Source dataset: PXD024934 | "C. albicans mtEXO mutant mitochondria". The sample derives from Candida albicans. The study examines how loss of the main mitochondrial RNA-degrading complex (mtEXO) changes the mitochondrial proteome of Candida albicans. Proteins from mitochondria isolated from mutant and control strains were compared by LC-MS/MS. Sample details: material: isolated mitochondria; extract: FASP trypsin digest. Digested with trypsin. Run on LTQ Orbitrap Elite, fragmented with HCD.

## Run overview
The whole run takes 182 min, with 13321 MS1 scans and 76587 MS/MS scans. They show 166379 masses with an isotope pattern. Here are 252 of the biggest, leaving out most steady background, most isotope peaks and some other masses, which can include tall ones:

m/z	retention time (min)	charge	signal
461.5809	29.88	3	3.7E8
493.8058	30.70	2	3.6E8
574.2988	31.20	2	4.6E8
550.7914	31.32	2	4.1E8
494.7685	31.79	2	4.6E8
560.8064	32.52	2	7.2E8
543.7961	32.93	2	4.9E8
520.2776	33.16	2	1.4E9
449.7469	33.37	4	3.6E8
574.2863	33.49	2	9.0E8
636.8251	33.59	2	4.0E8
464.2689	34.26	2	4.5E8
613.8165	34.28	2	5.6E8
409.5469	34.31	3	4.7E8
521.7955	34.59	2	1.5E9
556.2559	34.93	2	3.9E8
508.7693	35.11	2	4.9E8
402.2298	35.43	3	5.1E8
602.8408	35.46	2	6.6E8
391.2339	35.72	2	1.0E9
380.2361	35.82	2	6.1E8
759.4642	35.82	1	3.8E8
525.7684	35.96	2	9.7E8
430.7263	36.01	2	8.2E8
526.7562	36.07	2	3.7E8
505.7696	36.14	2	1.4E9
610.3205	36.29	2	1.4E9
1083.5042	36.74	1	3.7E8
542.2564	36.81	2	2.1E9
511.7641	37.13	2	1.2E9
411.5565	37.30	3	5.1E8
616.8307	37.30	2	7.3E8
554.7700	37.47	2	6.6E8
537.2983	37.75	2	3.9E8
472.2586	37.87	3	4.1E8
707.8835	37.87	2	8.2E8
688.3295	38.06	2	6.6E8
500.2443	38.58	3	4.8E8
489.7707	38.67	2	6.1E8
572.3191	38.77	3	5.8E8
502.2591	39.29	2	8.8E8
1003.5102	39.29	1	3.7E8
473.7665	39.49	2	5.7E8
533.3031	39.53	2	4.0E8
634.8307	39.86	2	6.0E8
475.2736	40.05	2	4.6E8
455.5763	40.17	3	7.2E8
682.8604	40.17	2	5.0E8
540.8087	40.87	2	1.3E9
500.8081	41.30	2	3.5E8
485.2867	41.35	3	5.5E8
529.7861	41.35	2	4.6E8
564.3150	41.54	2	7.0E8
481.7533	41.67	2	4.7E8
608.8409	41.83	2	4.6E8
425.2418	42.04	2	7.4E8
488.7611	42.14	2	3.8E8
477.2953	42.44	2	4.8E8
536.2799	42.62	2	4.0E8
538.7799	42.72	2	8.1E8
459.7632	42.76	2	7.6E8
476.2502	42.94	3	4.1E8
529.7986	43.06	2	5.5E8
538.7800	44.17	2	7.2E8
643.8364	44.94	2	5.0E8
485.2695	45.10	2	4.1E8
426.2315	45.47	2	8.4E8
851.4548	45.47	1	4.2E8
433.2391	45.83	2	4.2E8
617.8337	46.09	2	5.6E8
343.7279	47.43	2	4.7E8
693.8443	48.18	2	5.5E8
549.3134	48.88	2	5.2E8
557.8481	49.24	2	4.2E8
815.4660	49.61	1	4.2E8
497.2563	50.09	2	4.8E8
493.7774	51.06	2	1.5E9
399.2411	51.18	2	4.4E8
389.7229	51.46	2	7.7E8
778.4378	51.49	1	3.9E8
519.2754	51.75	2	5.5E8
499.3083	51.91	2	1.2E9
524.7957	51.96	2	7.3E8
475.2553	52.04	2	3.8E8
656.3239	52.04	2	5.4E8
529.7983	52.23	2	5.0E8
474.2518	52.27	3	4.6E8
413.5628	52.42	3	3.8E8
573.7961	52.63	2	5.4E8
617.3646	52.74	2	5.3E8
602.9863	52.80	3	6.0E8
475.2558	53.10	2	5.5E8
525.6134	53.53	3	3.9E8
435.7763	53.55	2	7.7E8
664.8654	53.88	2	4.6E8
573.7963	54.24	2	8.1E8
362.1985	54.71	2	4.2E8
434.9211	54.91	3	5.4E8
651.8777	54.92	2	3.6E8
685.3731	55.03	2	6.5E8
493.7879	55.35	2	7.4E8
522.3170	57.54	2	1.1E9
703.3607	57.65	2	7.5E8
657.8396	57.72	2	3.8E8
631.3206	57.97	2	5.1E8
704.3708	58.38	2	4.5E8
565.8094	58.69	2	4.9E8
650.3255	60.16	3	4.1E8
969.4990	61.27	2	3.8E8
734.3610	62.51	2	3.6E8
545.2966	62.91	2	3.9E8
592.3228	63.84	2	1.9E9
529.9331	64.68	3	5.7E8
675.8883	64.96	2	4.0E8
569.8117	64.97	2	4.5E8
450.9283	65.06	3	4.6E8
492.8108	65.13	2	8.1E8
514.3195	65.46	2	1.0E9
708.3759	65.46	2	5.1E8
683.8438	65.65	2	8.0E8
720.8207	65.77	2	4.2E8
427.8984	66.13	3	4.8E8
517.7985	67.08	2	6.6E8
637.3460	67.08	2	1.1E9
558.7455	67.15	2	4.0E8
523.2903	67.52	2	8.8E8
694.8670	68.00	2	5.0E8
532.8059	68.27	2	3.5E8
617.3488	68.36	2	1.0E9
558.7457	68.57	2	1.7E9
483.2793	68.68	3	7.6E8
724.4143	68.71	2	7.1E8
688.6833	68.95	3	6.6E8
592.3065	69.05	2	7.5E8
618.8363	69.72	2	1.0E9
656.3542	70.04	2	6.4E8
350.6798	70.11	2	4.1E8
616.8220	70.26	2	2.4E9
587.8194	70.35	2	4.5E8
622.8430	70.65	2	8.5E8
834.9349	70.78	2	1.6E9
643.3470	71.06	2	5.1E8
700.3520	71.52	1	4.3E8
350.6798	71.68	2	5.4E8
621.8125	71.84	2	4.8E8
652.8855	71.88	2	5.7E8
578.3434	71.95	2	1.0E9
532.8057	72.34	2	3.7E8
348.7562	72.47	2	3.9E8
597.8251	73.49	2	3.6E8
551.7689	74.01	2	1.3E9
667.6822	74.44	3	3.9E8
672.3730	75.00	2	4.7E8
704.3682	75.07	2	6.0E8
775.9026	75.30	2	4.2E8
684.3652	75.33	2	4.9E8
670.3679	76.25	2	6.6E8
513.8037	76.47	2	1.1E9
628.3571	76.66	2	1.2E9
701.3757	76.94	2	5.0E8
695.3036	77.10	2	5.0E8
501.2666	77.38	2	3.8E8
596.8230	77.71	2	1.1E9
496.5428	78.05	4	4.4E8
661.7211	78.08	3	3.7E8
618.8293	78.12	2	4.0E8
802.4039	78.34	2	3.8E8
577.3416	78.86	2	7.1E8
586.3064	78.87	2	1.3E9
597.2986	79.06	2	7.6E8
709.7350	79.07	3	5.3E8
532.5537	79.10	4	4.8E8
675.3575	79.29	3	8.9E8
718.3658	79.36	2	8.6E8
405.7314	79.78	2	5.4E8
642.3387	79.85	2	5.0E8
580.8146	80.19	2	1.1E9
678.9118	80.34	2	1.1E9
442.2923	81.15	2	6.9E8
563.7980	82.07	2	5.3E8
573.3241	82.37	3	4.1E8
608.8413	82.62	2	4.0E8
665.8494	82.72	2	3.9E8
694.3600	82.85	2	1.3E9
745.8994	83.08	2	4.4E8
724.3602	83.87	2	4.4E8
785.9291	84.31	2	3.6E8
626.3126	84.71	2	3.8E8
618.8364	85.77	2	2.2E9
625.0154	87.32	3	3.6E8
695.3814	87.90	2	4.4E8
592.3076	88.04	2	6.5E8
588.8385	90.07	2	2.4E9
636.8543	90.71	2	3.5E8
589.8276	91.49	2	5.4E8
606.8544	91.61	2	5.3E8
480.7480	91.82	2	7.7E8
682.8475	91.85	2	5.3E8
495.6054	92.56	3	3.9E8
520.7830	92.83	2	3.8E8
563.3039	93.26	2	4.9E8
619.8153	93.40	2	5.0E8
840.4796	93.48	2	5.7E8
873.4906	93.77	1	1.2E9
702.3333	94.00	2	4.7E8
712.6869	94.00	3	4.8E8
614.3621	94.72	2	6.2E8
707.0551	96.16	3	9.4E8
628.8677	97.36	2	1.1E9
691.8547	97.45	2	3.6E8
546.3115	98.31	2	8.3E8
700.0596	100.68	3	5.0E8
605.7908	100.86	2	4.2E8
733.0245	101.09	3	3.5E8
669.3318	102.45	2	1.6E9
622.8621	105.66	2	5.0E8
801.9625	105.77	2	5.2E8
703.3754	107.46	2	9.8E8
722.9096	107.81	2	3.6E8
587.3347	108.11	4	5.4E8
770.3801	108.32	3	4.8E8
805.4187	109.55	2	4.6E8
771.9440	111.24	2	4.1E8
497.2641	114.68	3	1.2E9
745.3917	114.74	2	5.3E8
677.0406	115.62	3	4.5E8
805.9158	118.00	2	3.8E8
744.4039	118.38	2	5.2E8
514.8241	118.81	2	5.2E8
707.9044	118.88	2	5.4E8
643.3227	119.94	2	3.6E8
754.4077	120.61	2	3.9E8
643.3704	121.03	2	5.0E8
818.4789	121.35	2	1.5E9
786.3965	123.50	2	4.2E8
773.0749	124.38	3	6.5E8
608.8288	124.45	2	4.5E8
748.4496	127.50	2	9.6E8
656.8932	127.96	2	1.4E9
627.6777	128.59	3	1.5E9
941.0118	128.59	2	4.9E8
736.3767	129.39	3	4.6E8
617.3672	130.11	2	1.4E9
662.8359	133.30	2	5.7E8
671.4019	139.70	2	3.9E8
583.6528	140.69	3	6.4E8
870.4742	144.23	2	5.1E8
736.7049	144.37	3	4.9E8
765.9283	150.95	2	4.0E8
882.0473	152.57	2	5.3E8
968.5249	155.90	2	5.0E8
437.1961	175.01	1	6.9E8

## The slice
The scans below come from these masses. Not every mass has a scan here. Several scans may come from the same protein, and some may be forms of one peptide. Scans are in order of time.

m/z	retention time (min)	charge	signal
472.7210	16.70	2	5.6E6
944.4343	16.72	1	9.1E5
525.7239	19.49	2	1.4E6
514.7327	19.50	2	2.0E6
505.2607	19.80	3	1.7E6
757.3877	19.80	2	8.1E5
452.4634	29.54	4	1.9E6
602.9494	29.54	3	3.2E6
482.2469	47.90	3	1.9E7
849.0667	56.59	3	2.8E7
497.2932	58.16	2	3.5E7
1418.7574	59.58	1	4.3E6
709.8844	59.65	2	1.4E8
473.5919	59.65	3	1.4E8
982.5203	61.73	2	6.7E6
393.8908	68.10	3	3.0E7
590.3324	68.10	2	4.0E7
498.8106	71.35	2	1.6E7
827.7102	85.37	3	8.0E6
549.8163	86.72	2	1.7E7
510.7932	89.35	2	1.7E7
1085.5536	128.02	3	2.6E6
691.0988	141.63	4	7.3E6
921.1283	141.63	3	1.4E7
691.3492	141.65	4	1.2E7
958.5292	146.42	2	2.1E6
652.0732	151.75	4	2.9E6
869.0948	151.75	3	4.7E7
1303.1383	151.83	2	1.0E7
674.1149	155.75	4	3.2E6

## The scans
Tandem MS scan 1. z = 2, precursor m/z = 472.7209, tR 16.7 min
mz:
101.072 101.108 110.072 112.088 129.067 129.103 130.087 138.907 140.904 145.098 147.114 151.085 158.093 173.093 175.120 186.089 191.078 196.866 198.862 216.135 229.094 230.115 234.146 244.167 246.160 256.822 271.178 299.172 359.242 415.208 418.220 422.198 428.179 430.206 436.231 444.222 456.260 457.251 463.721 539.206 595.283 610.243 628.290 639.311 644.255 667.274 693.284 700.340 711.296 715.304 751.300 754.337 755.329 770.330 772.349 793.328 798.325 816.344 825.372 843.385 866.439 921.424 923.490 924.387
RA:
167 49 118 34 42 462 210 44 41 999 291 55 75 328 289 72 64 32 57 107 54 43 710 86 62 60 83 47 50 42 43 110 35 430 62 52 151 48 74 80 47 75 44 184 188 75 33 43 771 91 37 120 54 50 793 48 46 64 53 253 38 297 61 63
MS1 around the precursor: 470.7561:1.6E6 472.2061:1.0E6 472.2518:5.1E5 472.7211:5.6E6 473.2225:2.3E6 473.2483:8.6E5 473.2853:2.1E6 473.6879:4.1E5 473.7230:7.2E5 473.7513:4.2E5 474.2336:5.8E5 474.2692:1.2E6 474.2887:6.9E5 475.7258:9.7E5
Match: TAGSTVGDSK with a sodium ion in place of a proton (+21.982 Da) (unlocalised) (confidence 0.90)
Ions assigned: internal AG-CO at 101.072; K immonium at 101.108; internal AG at 129.067; y1-H2O at 129.103; y1-NH3 at 130.087; a2 at 145.098; y1 at 147.114; b2 at 173.093; y2-H2O at 216.135; b3 at 230.115; y2 at 234.146; y9^2 at 422.198; y4 at 428.179; parent-H2O^2 at 463.721; y6 at 628.290; b8-H2O at 693.284; b8 at 711.296; y8-H2O at 754.337; y8-NH3 at 755.329; a9 at 770.330; y8 at 772.349; b9 at 798.325; y9-H2O at 825.372; y9 at 843.385

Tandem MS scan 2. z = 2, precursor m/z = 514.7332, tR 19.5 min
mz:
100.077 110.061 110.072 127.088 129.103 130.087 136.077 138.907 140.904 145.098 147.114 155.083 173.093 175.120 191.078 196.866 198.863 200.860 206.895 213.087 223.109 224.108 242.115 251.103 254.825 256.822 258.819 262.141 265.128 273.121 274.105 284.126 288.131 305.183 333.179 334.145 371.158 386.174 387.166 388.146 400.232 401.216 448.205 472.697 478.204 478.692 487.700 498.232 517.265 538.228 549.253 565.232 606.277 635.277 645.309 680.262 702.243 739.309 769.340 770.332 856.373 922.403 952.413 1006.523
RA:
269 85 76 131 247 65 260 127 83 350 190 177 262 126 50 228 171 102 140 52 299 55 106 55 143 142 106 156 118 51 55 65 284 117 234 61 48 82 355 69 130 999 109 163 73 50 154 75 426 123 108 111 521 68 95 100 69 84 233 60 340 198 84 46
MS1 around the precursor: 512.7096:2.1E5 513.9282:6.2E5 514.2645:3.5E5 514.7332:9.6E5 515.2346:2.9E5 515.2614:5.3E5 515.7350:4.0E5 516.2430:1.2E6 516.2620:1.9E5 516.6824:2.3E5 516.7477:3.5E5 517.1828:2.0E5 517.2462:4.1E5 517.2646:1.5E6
Match: ATSYGTDADK (confidence 0.99)
Ions assigned: y1-H2O at 129.103; y1-NH3 at 130.087; Y immonium at 136.077; a2 at 145.098; y1 at 147.114; b2-H2O at 155.083; b2 at 173.093; b3-H2O at 242.115; y2 at 262.141; internal GTD at 274.105; y3 at 333.179; y4 at 448.205; y5 at 549.253; y6 at 606.277; y7 at 769.340; y8 at 856.373

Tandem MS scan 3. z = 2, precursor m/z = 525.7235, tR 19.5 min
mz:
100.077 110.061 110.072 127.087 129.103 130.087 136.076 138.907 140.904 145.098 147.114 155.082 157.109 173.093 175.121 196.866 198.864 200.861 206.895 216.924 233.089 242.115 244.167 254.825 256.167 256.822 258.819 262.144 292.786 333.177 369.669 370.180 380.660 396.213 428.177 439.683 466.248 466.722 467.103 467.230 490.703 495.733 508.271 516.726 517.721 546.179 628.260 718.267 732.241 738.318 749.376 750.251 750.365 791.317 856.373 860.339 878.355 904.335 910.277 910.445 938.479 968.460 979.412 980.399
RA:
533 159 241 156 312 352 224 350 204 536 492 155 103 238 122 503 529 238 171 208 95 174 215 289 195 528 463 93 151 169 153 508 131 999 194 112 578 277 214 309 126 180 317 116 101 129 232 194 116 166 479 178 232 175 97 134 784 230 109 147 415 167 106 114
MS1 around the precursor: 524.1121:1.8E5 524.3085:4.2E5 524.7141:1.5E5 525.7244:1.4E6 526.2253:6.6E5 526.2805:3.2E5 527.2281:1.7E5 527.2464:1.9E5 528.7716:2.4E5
Against scan 2, this peptide measures about 21.98 Da heavier. The peaks in common include scan 2's b2, y1, y2 and y3. Shifted by that mass: that scan's y6 to 628.260, y7 to 791.317, y8 to 878.355.
Match: ATSYGTDADK plus a sodium ion in place of a proton (+21.982 Da), site not determined (confidence 0.90)
Ions assigned: y1-H2O at 129.103; y1-NH3 at 130.087; Y immonium at 136.076; a2 at 145.098; y1 at 147.114; b2-H2O at 155.082; b2 at 173.093; b3-H2O at 242.115; y2 at 262.144; y3 at 333.177; y8^2 at 439.683; parent-H2O^2 at 516.726; y6 at 628.260; b7 at 718.267; y7 at 791.317; y8-H2O at 860.339; y8 at 878.355; b9 at 904.335; y9 at 979.412

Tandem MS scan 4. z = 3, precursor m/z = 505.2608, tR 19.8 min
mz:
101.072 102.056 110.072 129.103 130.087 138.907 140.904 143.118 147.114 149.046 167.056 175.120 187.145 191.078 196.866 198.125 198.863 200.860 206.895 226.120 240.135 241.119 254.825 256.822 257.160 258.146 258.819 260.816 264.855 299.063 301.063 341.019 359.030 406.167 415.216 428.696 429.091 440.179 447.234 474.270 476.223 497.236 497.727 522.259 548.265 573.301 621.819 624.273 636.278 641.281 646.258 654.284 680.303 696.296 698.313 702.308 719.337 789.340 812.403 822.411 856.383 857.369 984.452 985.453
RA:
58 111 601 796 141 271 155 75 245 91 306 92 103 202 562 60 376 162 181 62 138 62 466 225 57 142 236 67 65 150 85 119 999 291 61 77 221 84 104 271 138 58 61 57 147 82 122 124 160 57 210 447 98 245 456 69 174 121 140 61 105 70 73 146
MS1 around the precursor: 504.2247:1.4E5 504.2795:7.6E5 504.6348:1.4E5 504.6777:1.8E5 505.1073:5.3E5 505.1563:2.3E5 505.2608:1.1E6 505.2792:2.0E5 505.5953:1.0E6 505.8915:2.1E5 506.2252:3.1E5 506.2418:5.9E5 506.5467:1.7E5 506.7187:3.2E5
Match: KETLSVHSNNEQK (confidence 0.90)
Ions assigned: Q immonium at 101.072; E immonium at 102.056; H immonium at 110.072; y1-H2O at 129.103; y1-NH3 at 130.087; y1 at 147.114; b2-H2O at 240.135; b2-NH3 at 241.119; y2-H2O at 257.160; b2 at 258.146; y7^2 at 428.696; y6-NH3 at 702.308; y6 at 719.337; y7 at 856.383

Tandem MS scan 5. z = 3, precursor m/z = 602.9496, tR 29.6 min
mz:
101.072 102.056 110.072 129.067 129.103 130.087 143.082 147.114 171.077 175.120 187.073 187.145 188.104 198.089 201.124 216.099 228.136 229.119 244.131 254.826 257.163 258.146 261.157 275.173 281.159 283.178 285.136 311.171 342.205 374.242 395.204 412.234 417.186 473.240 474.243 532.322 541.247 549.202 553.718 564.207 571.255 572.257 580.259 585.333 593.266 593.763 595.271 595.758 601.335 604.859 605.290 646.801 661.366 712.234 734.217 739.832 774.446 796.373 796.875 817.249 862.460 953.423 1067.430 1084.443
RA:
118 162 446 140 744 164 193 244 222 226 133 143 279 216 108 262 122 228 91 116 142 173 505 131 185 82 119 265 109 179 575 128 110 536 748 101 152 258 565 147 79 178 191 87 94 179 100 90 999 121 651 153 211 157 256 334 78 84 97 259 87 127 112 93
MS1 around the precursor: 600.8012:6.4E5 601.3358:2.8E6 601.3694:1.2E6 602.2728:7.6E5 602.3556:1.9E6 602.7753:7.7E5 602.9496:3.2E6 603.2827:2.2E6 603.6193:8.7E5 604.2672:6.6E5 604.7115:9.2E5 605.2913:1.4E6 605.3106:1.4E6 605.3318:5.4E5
Match: NTIGEGEEDHEALHQK (confidence 0.99)
Ions assigned: Q immonium at 101.072; E immonium at 102.056; H immonium at 110.072; y1-H2O at 129.103; y1-NH3 at 130.087; y1 at 147.114; a2 at 188.104; b2-H2O at 198.089; b2 at 216.099; y2-H2O at 257.163; y2-NH3 at 258.146; y2 at 275.173; b3-H2O at 311.171; y3-NH3 at 395.204; y3 at 412.234; y11^2 at 646.801; y13^2 at 739.832; y14^2 at 796.373; y14^2 iso1 at 796.875; y7 at 862.460

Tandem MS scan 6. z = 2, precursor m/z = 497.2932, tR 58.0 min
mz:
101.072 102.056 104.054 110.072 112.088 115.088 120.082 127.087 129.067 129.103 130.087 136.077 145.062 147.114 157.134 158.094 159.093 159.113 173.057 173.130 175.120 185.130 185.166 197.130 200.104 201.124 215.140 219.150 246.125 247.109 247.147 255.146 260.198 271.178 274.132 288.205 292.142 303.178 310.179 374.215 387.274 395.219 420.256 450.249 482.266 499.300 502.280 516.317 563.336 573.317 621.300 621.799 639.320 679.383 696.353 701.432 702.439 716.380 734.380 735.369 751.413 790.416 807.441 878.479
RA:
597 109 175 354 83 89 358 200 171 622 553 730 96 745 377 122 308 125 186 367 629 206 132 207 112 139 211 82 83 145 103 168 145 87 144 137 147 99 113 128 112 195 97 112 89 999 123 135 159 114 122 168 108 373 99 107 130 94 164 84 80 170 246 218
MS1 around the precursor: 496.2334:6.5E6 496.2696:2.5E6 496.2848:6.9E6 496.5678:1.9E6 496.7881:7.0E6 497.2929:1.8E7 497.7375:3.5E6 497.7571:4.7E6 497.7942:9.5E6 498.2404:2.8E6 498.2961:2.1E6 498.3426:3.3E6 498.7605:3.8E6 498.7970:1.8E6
Match: GPHIDTLIK (confidence 0.99)
Ions assigned: H immonium at 110.072; a2 at 127.087; y1-H2O at 129.103; y1-NH3 at 130.087; y1 at 147.114; y2 at 260.198; b3-H2O at 274.132; b3 at 292.142; y7^2 at 420.256; b6 at 621.300; y6 at 702.439; b7-H2O at 716.380; b7 at 734.380

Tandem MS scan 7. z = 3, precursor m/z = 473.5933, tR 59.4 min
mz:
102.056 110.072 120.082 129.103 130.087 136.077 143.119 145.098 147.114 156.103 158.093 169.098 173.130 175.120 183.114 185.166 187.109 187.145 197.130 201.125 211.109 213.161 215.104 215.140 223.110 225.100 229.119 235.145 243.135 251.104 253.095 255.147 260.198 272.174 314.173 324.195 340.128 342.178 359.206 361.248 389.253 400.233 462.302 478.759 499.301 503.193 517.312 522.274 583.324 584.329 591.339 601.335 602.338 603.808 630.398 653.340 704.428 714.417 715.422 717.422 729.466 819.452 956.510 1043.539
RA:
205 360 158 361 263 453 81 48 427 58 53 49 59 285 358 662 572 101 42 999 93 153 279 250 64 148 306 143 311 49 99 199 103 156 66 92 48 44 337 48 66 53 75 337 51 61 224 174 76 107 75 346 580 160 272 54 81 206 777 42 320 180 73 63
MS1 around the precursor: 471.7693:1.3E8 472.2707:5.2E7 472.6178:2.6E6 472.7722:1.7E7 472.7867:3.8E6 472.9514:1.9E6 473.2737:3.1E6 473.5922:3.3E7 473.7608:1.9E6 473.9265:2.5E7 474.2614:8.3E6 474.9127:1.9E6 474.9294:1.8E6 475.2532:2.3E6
Match: IVYSHDIETTLK (confidence 0.99)
Ions assigned: E immonium at 102.056; H immonium at 110.072; y1-H2O at 129.103; y1-NH3 at 130.087; Y immonium at 136.077; y1 at 147.114; a2 at 185.166; b2 at 213.161; y2 at 260.198; internal SHD at 340.128; y3 at 361.248; y8^2 at 478.759; internal YSHD at 503.193; y9^2 at 522.274; y5 at 591.339; y10^2 at 603.808; y11^2 at 653.340; y6 at 704.428; y7 at 819.452; y8 at 956.510; y9 at 1043.539

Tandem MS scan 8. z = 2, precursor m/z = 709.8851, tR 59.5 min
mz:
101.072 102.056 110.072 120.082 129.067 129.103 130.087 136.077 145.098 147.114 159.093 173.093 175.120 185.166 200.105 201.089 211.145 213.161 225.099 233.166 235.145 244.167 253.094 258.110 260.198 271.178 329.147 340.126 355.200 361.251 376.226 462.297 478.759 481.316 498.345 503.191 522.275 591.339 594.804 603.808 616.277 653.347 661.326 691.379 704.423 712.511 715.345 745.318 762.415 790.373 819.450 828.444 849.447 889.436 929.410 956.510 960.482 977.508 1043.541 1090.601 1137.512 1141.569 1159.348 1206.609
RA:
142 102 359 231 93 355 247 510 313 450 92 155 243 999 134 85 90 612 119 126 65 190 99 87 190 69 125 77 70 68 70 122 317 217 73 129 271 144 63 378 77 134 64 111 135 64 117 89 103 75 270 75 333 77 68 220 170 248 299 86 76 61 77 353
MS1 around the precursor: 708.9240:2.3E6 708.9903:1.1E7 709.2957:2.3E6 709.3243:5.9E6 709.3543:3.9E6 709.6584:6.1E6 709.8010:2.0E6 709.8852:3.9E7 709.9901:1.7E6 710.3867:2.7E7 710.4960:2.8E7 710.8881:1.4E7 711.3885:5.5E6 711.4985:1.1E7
The same neutral mass as scan 7, in a different charge state and at about the same time. Shared peaks include that scan's y6, y7, y8, y8^2, y9, y9^2, y10^2 and y11^2.
Match: IVYSHDIETTLK (confidence 0.99)
Ions assigned: E immonium at 102.056; H immonium at 110.072; y1-H2O at 129.103; y1-NH3 at 130.087; Y immonium at 136.077; y1 at 147.114; a2 at 185.166; b2 at 213.161; internal SH at 225.099; internal HD at 253.094; y2 at 260.198; internal SHD at 340.126; b3 at 376.226; y4 at 462.297; y8^2 at 478.759; internal YSHD at 503.191; y9^2 at 522.275; y5 at 591.339; y10-H2O^2 at 594.804; y10^2 at 603.808; y11^2 at 653.347; y6 at 704.423; b6 at 715.345; y7 at 819.450; y8 at 956.510; y9 at 1043.541; b10-H2O at 1141.569; y10 at 1206.609

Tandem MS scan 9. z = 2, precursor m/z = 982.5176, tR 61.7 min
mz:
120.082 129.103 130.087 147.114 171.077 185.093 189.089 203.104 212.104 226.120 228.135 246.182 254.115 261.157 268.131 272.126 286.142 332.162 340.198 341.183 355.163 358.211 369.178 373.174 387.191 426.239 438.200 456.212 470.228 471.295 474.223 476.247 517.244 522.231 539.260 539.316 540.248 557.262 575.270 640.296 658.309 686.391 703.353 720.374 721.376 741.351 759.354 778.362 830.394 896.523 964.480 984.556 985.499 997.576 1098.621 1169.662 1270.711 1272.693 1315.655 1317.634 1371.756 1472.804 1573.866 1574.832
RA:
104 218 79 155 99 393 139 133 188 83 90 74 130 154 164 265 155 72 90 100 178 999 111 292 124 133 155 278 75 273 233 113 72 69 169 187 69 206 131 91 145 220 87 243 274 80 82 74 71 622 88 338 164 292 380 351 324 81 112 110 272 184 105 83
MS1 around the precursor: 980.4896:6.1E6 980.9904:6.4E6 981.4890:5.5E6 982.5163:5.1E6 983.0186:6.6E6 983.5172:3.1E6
Match: MKEGASVLSISSENQVGVK via the M+1 peak (confidence 0.75); or none of these (confidence 0.25)
Ions assigned: y1-H2O at 129.103; y1-NH3 at 130.087; y1 at 147.114; y2 at 246.182; b5 at 517.244; b7 at 703.353; y16 at 1574.832

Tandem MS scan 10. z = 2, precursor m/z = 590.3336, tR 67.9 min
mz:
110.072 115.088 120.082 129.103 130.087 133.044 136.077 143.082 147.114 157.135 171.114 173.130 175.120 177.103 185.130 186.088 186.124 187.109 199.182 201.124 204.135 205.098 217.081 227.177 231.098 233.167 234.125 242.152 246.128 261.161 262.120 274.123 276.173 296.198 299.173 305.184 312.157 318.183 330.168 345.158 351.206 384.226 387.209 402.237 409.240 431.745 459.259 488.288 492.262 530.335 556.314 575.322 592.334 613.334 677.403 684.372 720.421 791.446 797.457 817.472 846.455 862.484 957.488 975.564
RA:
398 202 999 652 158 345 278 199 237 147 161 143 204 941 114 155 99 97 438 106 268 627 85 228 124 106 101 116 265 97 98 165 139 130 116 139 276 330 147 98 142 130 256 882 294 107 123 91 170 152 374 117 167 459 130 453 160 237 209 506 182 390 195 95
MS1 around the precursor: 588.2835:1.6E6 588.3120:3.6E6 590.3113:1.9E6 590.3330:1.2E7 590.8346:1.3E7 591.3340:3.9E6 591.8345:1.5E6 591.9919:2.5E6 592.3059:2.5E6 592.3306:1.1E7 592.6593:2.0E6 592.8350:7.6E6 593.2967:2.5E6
Match: GFLANFKPTGK (confidence 0.99)
Ions assigned: F immonium at 120.082; y1-H2O at 129.103; y1-NH3 at 130.087; y1 at 147.114; a2 at 177.103; y2-H2O at 186.124; y2-NH3 at 187.109; y2 at 204.135; b2 at 205.098; internal LAN at 299.173; y3 at 305.184; b3 at 318.183; y4-H2O at 384.226; y4 at 402.237; y8^2 at 431.745; y9^2 at 488.288; y5 at 530.335; y6 at 677.403; y7 at 791.446; y8 at 862.484; y9 at 975.564

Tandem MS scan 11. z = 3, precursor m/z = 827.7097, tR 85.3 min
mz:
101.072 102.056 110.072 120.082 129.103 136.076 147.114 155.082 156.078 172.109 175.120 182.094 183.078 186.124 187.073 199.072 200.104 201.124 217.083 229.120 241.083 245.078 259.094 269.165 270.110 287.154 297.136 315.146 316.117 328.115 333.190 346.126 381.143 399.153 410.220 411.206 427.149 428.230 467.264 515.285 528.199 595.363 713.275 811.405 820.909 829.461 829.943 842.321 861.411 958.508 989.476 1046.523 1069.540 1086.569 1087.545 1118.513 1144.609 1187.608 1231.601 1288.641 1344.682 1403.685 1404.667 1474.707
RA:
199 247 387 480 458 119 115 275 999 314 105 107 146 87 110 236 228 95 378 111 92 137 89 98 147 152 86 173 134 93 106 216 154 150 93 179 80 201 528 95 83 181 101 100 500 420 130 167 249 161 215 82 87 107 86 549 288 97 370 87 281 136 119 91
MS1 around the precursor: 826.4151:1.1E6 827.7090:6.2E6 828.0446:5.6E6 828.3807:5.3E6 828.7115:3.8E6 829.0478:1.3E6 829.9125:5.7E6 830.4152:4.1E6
Match: QASEEADEFADTTQESFKPTLH (confidence 0.99)
Ions assigned: a1 at 101.072; E immonium at 102.056; H immonium at 110.072; F immonium at 120.082; y1 at 156.078; a2 at 172.109; b2-H2O at 182.094; b2-NH3 at 183.078; internal AD at 187.073; internal SE-H2O at 199.072; b2 at 200.104; internal SE at 217.083; internal EE-H2O at 241.083; internal DE at 245.078; internal EE at 259.094; y2 at 269.165; b3-NH3 at 270.110; internal EAD at 316.117; internal SEE-H2O at 328.115; internal SEE at 346.126; b4-NH3 at 399.153; y4 at 467.264; b5-NH3 at 528.199; y5 at 595.363; b7-H2O at 713.275; y14^2 at 811.405; y7 at 829.461; b8-H2O at 842.321; y8 at 958.508; y9-NH3 at 1069.540; y9 at 1086.569; y10 at 1187.608; y11 at 1288.641; y12 at 1403.685; y13 at 1474.707

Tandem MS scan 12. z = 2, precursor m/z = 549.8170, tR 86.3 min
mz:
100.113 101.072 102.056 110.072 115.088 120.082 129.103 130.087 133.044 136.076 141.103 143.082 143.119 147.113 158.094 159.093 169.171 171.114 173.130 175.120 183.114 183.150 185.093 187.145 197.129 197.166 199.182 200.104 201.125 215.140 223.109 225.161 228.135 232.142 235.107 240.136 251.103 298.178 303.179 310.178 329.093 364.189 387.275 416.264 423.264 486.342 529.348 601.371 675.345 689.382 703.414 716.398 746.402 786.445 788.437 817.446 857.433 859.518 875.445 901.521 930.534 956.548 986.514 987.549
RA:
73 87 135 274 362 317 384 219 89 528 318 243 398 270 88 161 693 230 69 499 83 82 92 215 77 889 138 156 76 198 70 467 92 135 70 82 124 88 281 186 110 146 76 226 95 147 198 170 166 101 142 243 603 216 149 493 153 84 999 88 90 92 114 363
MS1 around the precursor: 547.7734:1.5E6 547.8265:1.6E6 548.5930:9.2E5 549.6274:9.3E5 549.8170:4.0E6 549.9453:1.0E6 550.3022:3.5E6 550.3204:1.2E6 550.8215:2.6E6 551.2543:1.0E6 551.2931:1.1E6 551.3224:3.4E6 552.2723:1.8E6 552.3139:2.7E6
Match: AAGISYILYK (confidence 0.99)
Ions assigned: a2 at 115.088; y1-H2O at 129.103; y1-NH3 at 130.087; Y immonium at 136.076; b2 at 143.082; y1 at 147.113; b3 at 200.104; y2 at 310.178; y3 at 423.264; y6 at 786.445; y8 at 956.548

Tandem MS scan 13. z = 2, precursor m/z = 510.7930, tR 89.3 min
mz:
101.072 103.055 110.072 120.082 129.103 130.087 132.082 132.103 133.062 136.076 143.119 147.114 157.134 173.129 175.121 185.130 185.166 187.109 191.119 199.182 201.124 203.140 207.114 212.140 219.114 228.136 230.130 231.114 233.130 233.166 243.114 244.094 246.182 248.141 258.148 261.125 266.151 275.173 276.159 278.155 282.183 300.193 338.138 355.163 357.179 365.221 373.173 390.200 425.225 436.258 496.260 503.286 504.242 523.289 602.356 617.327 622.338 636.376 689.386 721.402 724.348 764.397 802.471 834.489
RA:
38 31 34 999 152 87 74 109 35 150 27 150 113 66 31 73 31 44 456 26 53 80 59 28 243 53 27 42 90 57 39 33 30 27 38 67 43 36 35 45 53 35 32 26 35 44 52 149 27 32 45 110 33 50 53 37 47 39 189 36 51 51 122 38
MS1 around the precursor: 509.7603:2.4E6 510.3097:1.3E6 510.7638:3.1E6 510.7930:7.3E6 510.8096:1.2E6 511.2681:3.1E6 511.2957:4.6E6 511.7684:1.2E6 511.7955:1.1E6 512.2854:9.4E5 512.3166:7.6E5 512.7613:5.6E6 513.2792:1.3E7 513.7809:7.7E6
Match: AFLSVLNEK (confidence 0.99)
Ions assigned: F immonium at 120.082; y1-H2O at 129.103; y1-NH3 at 130.087; y1 at 147.114; internal LS-CO at 173.129; internal SV at 187.109; a2 at 191.119; internal LS at 201.124; b2 at 219.114; internal LN at 228.136; internal NE at 244.094; y2-H2O at 258.148; y2 at 276.159; internal LSV-H2O at 282.183; internal LSV at 300.193; internal LNE at 357.179; y3-NH3 at 373.173; y3 at 390.200; y4 at 503.286; y5 at 602.356; y6 at 689.386; y7 at 802.471

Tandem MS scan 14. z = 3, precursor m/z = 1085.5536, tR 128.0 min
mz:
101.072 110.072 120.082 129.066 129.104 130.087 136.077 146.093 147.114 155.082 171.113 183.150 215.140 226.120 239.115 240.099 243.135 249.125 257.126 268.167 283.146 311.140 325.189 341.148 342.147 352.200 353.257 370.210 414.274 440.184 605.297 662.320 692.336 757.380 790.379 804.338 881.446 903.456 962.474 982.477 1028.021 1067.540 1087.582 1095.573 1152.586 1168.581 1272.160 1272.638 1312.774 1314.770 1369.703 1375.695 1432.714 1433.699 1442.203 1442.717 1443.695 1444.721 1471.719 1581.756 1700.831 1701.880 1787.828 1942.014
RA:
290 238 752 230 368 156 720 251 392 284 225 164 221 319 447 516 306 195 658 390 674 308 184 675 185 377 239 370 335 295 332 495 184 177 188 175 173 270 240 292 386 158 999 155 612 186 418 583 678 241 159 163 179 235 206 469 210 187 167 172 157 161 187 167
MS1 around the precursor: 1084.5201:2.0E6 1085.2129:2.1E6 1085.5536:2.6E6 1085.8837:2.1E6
Match: QQLPQDPLNQGTSYLHGEIMVIQGPTMEK via the M+2 peak (confidence 0.80); or QQLPQDPLN[Deamidated]QGTSYLHGEIMVIQGPTMEK via the M+1 peak (confidence 0.05)
Either deamidation, or the instrument picked a heavier isotope.
Ions assigned, taking the likeliest candidate: a1 at 101.072; H immonium at 110.072; y1-H2O at 129.104; y1-NH3 at 130.087; Y immonium at 136.077; y1 at 147.114; b2-H2O at 239.115; b2-NH3 at 240.099; b2 at 257.126; internal PLN at 325.189; internal PQD at 341.148; b3-H2O at 352.200; b3 at 370.210; y5 at 605.297; y6 at 662.320; b6-H2O at 692.336; y7 at 790.379; y8 at 903.456; y23^2 at 1272.160; y12 at 1375.695; y13 at 1432.714; y26-NH3^2 at 1433.699; y26^2 at 1442.203; y26^2 iso1 at 1442.717

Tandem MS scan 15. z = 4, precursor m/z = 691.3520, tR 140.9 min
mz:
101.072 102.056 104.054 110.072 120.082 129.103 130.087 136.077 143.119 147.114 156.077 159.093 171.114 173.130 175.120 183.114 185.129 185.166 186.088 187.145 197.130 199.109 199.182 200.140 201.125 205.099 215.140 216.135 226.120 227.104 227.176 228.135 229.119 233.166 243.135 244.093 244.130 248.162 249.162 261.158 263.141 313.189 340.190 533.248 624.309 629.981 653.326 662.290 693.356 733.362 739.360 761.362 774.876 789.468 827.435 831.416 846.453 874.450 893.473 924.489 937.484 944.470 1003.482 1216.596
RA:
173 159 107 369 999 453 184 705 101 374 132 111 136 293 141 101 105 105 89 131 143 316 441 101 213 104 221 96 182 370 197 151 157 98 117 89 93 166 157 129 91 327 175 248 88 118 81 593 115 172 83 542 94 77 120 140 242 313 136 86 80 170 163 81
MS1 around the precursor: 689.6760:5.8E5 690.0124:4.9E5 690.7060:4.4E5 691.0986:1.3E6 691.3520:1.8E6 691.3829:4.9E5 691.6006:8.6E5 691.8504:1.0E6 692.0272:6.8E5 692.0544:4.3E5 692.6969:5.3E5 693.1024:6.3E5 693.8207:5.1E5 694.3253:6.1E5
Match: RFNDEVLPELANFNVHLEESFNK via the M+1 peak (confidence 0.99)
Ions assigned: E immonium at 102.056; H immonium at 110.072; F immonium at 120.082; y1-H2O at 129.103; y1-NH3 at 130.087; y1 at 147.114; y2-NH3 at 244.130; y2 at 261.158; internal LPE at 340.190; b4 at 533.248; y5 at 624.309; y16^3 at 629.981; b5 at 662.290; a6 at 733.362; y12^2 at 739.360; b6 at 761.362; y13^2 at 774.876; y14^2 at 831.416; a7 at 846.453; b7 at 874.450; y16^2 at 944.470; y8 at 1003.482; y10 at 1216.596

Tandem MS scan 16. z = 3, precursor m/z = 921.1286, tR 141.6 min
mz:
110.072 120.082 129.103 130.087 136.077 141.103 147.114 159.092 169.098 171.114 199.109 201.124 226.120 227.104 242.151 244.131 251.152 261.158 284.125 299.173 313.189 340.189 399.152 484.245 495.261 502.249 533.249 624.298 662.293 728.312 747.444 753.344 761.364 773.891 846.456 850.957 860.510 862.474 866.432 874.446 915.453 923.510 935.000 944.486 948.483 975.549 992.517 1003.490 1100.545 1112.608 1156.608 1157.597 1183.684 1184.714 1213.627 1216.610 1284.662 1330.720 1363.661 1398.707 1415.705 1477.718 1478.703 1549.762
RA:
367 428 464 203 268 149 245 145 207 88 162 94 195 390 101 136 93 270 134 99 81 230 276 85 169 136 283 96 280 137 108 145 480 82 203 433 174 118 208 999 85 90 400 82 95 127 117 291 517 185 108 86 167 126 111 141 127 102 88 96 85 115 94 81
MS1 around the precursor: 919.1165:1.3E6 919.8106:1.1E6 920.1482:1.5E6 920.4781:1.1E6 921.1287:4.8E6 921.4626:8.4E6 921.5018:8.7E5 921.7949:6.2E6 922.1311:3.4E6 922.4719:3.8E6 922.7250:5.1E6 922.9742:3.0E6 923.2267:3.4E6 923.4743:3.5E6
Match: RFNDEVLPELANFNVHLEESFNK (confidence 0.99)
Ions assigned: H immonium at 110.072; F immonium at 120.082; y1-H2O at 129.103; y1-NH3 at 130.087; y1 at 147.114; internal PE-CO at 199.109; internal PE at 227.104; y2-NH3 at 244.131; internal HL at 251.152; y2 at 261.158; internal LAN at 299.173; internal LPE at 340.189; y4 at 495.261; y8^2 at 502.249; b4 at 533.249; y5 at 624.298; b5 at 662.293; y6 at 753.344; b6 at 761.364; a7 at 846.456; y7 at 866.432; b7 at 874.446; parent-NH3^3 at 915.453; b16^2 at 948.483; y8 at 1003.490; b9 at 1100.545; b10 at 1213.627; y10 at 1216.610; b11 at 1284.662; y11 at 1363.661; b12 at 1398.707; y12 at 1477.718

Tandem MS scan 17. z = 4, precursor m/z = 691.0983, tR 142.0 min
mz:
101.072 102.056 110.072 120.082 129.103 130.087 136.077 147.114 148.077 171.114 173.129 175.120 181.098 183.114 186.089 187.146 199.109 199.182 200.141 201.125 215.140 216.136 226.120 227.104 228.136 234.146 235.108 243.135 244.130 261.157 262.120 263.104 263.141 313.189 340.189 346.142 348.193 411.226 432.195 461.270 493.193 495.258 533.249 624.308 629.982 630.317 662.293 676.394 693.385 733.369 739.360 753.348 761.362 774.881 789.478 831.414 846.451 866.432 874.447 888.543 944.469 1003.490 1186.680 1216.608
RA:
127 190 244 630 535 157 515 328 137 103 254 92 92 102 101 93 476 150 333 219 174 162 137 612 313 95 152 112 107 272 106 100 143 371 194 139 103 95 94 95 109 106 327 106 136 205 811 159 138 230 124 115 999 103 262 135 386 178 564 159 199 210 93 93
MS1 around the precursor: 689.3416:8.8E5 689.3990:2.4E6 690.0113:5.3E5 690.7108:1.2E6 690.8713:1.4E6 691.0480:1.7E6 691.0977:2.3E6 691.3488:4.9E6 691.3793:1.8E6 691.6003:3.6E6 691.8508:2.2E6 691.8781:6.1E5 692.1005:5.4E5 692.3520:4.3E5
The same neutral mass as scan 16, at another charge and at about the same time. Shared peaks include that scan's y1, y2, y4, y5, y6, y7, y8 and y10.
Match: RFNDEVLPELANFNVHLEESFNK (confidence 0.99)
Ions assigned: E immonium at 102.056; H immonium at 110.072; F immonium at 120.082; y1-H2O at 129.103; y1-NH3 at 130.087; y1 at 147.114; internal AN at 186.089; internal PE-CO at 199.109; internal EL-CO at 215.140; internal PE at 227.104; internal SF at 235.108; internal EL at 243.135; y2-NH3 at 244.130; y2 at 261.157; internal FN at 262.120; internal LPE at 340.189; internal PELA at 411.226; internal EESF at 493.193; y4 at 495.258; b4 at 533.249; y5 at 624.308; y16^3 at 629.982; y16^3 iso1 at 630.317; b5 at 662.293; a6 at 733.369; y12^2 at 739.360; y6 at 753.348; b6 at 761.362; y13^2 at 774.881; y14^2 at 831.414; a7 at 846.451; y7 at 866.432; b7 at 874.447; y16^2 at 944.469; y8 at 1003.490; y10 at 1216.608

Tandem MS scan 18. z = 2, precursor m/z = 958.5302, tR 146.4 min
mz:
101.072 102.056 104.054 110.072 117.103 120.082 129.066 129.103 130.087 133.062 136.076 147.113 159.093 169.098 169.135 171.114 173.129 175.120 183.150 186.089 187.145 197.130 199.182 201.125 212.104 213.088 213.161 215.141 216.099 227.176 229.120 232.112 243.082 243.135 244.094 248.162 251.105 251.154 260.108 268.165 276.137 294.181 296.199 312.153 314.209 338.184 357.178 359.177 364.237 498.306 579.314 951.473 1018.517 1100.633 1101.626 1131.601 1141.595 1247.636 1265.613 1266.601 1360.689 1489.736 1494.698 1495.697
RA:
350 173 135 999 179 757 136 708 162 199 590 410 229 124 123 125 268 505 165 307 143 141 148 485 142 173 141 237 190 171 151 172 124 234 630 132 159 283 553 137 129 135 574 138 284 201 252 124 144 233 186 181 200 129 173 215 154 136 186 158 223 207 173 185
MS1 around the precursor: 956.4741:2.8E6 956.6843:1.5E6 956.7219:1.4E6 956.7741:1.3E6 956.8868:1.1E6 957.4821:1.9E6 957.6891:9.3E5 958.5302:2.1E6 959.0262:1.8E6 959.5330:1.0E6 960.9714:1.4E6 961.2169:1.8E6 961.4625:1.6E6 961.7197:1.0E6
Match: LSILETQLEDYLHLTK (confidence 0.99)
Ions assigned: Q immonium at 101.072; E immonium at 102.056; H immonium at 110.072; y1-H2O at 129.103; y1-NH3 at 130.087; Y immonium at 136.076; y1 at 147.113; a2 at 173.129; b2 at 201.125; y2 at 248.162; b3-H2O at 296.199; b3 at 314.209; internal LHL at 364.237; y4 at 498.306; y8 at 1018.517; y9 at 1131.601; y12 at 1489.736

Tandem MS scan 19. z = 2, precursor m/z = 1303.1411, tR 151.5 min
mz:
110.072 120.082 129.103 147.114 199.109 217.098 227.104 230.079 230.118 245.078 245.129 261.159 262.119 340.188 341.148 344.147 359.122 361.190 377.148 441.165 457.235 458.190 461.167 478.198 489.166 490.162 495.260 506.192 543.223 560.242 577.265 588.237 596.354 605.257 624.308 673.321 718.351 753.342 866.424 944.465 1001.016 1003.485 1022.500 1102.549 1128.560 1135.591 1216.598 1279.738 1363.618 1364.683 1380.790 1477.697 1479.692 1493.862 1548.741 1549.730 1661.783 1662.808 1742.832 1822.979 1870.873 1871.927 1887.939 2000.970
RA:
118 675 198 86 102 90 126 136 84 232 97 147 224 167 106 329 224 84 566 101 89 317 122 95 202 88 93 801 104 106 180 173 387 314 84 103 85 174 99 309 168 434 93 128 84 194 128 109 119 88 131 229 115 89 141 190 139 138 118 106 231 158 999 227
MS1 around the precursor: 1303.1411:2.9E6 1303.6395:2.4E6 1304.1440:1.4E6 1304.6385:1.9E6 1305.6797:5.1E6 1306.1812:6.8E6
Compared with scan 16, the neutral mass is about 156.10 Da lighter. The peaks in common include that scan's y2, y4, y5, y6, y7, y8, y10 and y12. Shifted by that mass: that scan's b4 to 377.148 (b3 here), b5 to 506.192 (b4 here), b6 to 605.257 (b5 here), b7 to 718.351 (b6 here), b11 to 1128.560 (b10 here).
Match: FNDEVLPELANFNVHLEESFNK (confidence 0.99)
Ions assigned: H immonium at 110.072; F immonium at 120.082; y1-H2O at 129.103; y1 at 147.114; internal PE-CO at 199.109; internal PE at 227.104; internal ND at 230.079; internal DE at 245.078; y2 at 261.159; b2 at 262.119; internal LPE at 340.188; internal DEV at 344.147; internal NDE at 359.122; internal FNV at 361.190; b3 at 377.148; internal NDEV at 458.190; b4-NH3 at 489.166; y4 at 495.260; b4 at 506.192; a5 at 577.265; b5-NH3 at 588.237; b5 at 605.257; y5 at 624.308; y11-H2O^2 at 673.321; b6 at 718.351; y6 at 753.342; y7 at 866.424; y16^2 at 944.465; y17^2 at 1001.016; y8 at 1003.485; y9 at 1102.549; b10 at 1128.560; y10 at 1216.598; y12 at 1477.697; y13 at 1548.741; y16-NH3 at 1870.873; y16 at 1887.939; y17 at 2000.970

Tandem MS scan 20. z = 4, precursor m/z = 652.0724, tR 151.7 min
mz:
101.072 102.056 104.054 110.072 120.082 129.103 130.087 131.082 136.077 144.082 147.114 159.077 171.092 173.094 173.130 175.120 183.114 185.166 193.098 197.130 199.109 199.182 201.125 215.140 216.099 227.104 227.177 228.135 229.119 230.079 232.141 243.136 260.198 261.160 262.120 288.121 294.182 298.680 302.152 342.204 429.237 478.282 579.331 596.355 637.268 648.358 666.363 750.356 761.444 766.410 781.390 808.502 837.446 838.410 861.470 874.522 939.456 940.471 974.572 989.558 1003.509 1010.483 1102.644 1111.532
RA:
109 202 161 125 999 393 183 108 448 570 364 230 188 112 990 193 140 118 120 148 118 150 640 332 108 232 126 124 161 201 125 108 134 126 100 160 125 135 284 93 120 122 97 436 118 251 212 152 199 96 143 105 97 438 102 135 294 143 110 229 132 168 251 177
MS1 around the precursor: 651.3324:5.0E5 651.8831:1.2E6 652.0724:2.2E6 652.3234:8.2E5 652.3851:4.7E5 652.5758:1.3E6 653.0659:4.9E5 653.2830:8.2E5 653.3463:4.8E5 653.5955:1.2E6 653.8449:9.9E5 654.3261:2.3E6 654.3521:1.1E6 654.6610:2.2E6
The same neutral mass as scan 19, at another charge and at about the same time. Shared peaks include scan 19's b2, y1 and y2.
Match: FNDEVLPELANFNVHLEESFNK (confidence 0.60); or none of these (confidence 0.40)
Ions assigned: E immonium at 102.056; H immonium at 110.072; F immonium at 120.082; y1-H2O at 129.103; y1-NH3 at 130.087; y2^2 at 131.082; y1 at 147.114; y2 at 261.160; b2 at 262.120; b10-NH3 at 1111.532

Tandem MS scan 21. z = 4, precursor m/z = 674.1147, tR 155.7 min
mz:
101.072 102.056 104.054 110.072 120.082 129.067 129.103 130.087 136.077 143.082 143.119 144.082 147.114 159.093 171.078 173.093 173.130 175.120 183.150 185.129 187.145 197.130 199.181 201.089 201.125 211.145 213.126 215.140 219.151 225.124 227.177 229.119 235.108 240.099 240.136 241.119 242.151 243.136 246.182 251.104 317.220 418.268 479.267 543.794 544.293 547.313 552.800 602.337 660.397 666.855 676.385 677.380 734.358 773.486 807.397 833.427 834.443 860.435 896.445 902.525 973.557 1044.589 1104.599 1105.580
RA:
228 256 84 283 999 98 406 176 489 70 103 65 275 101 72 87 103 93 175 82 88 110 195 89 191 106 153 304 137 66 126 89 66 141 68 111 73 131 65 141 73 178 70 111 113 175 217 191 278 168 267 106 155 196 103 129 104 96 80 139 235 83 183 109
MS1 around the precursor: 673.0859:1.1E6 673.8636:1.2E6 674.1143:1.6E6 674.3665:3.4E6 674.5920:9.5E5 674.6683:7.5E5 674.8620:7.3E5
Match: no reliable match

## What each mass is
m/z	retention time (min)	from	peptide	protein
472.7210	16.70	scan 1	TAGSTVGDSK plus a sodium ion in place of a proton (+21.982 Da), site not determined	Reticulon-like protein (A0A1D8PM53)
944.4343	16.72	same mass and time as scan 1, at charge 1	TAGSTVGDSK plus a sodium ion in place of a proton (+21.982 Da), site not determined	Reticulon-like protein (A0A1D8PM53)
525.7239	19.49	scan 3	ATSYGTDADK, carrying a sodium ion in place of a proton (+21.982 Da) at an undetermined site	Reticulon-like protein (A0A1D8PM53)
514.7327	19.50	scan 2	ATSYGTDADK	Reticulon-like protein (A0A1D8PM53)
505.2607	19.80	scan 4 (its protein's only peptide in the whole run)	KETLSVHSNNEQK	Oxo-4-hydroxy-4-carboxy-5-ureidoimidazoline decarboxylase domain-containing protein (A0A1D8PJ87) (rests on one peptide)
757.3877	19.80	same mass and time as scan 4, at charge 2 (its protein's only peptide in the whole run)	KETLSVHSNNEQK	Oxo-4-hydroxy-4-carboxy-5-ureidoimidazoline decarboxylase domain-containing protein (A0A1D8PJ87) (rests on one peptide)
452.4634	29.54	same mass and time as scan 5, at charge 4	NTIGEGEEDHEALHQK	ROA1
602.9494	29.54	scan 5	NTIGEGEEDHEALHQK	ROA1
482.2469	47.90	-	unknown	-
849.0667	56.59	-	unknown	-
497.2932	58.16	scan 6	GPHIDTLIK	Reticulon-like protein (A0A1D8PM53)
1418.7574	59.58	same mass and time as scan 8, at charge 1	IVYSHDIETTLK	Reticulon-like protein (A0A1D8PM53)
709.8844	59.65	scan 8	IVYSHDIETTLK	Reticulon-like protein (A0A1D8PM53)
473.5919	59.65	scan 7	IVYSHDIETTLK	Reticulon-like protein (A0A1D8PM53)
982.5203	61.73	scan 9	MKEGASVLSISSENQVGVK via the M+1 peak (uncertain)	ROA1, if the peptide is right
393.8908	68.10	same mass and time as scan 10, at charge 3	GFLANFKPTGK	Reticulon-like protein (A0A1D8PM53)
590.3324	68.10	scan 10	GFLANFKPTGK	Reticulon-like protein (A0A1D8PM53)
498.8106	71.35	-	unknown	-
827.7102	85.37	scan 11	QASEEADEFADTTQESFKPTLH	Reticulon-like protein (A0A1D8PM53)
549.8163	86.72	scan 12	AAGISYILYK	Reticulon-like protein (A0A1D8PM53)
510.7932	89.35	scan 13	AFLSVLNEK	DUF155 domain-containing protein (A0A1D8PJF1)
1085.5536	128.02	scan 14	QQLPQDPLNQGTSYLHGEIMVIQGPTMEK via the M+2 peak (uncertain)	DUF155 domain-containing protein (A0A1D8PJF1)
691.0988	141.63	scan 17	RFNDEVLPELANFNVHLEESFNK	Reticulon-like protein (A0A1D8PM53)
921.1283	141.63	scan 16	RFNDEVLPELANFNVHLEESFNK	Reticulon-like protein (A0A1D8PM53)
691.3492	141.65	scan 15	RFNDEVLPELANFNVHLEESFNK via the M+1 peak	Reticulon-like protein (A0A1D8PM53)
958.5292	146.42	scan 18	LSILETQLEDYLHLTK	DUF155 domain-containing protein (A0A1D8PJF1)
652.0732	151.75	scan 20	FNDEVLPELANFNVHLEESFNK (uncertain)	Reticulon-like protein (A0A1D8PM53), if the peptide is right
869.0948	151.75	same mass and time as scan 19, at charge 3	FNDEVLPELANFNVHLEESFNK	Reticulon-like protein (A0A1D8PM53)
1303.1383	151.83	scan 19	FNDEVLPELANFNVHLEESFNK	Reticulon-like protein (A0A1D8PM53)
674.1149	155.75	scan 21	unknown	-

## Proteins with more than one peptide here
- Scans 1, 2, 3, 6, 7, 8, 10, 11, 12, 15, 16, 17 and 19: 9 peptides of Reticulon-like protein (CAALFM_C404800WA, A0A1D8PM53). These scans cover residues 116-126, 131-175, 234-242, 259-278 and 345-366 of its 366 residues. Scan 20 may belong here too.
- Scans 13, 14 and 18: 3 peptides of DUF155 domain-containing protein (CAALFM_C302290WA, A0A1D8PJF1). These scans cover residues 194-222, 240-255 and 340-348 of its 390 residues.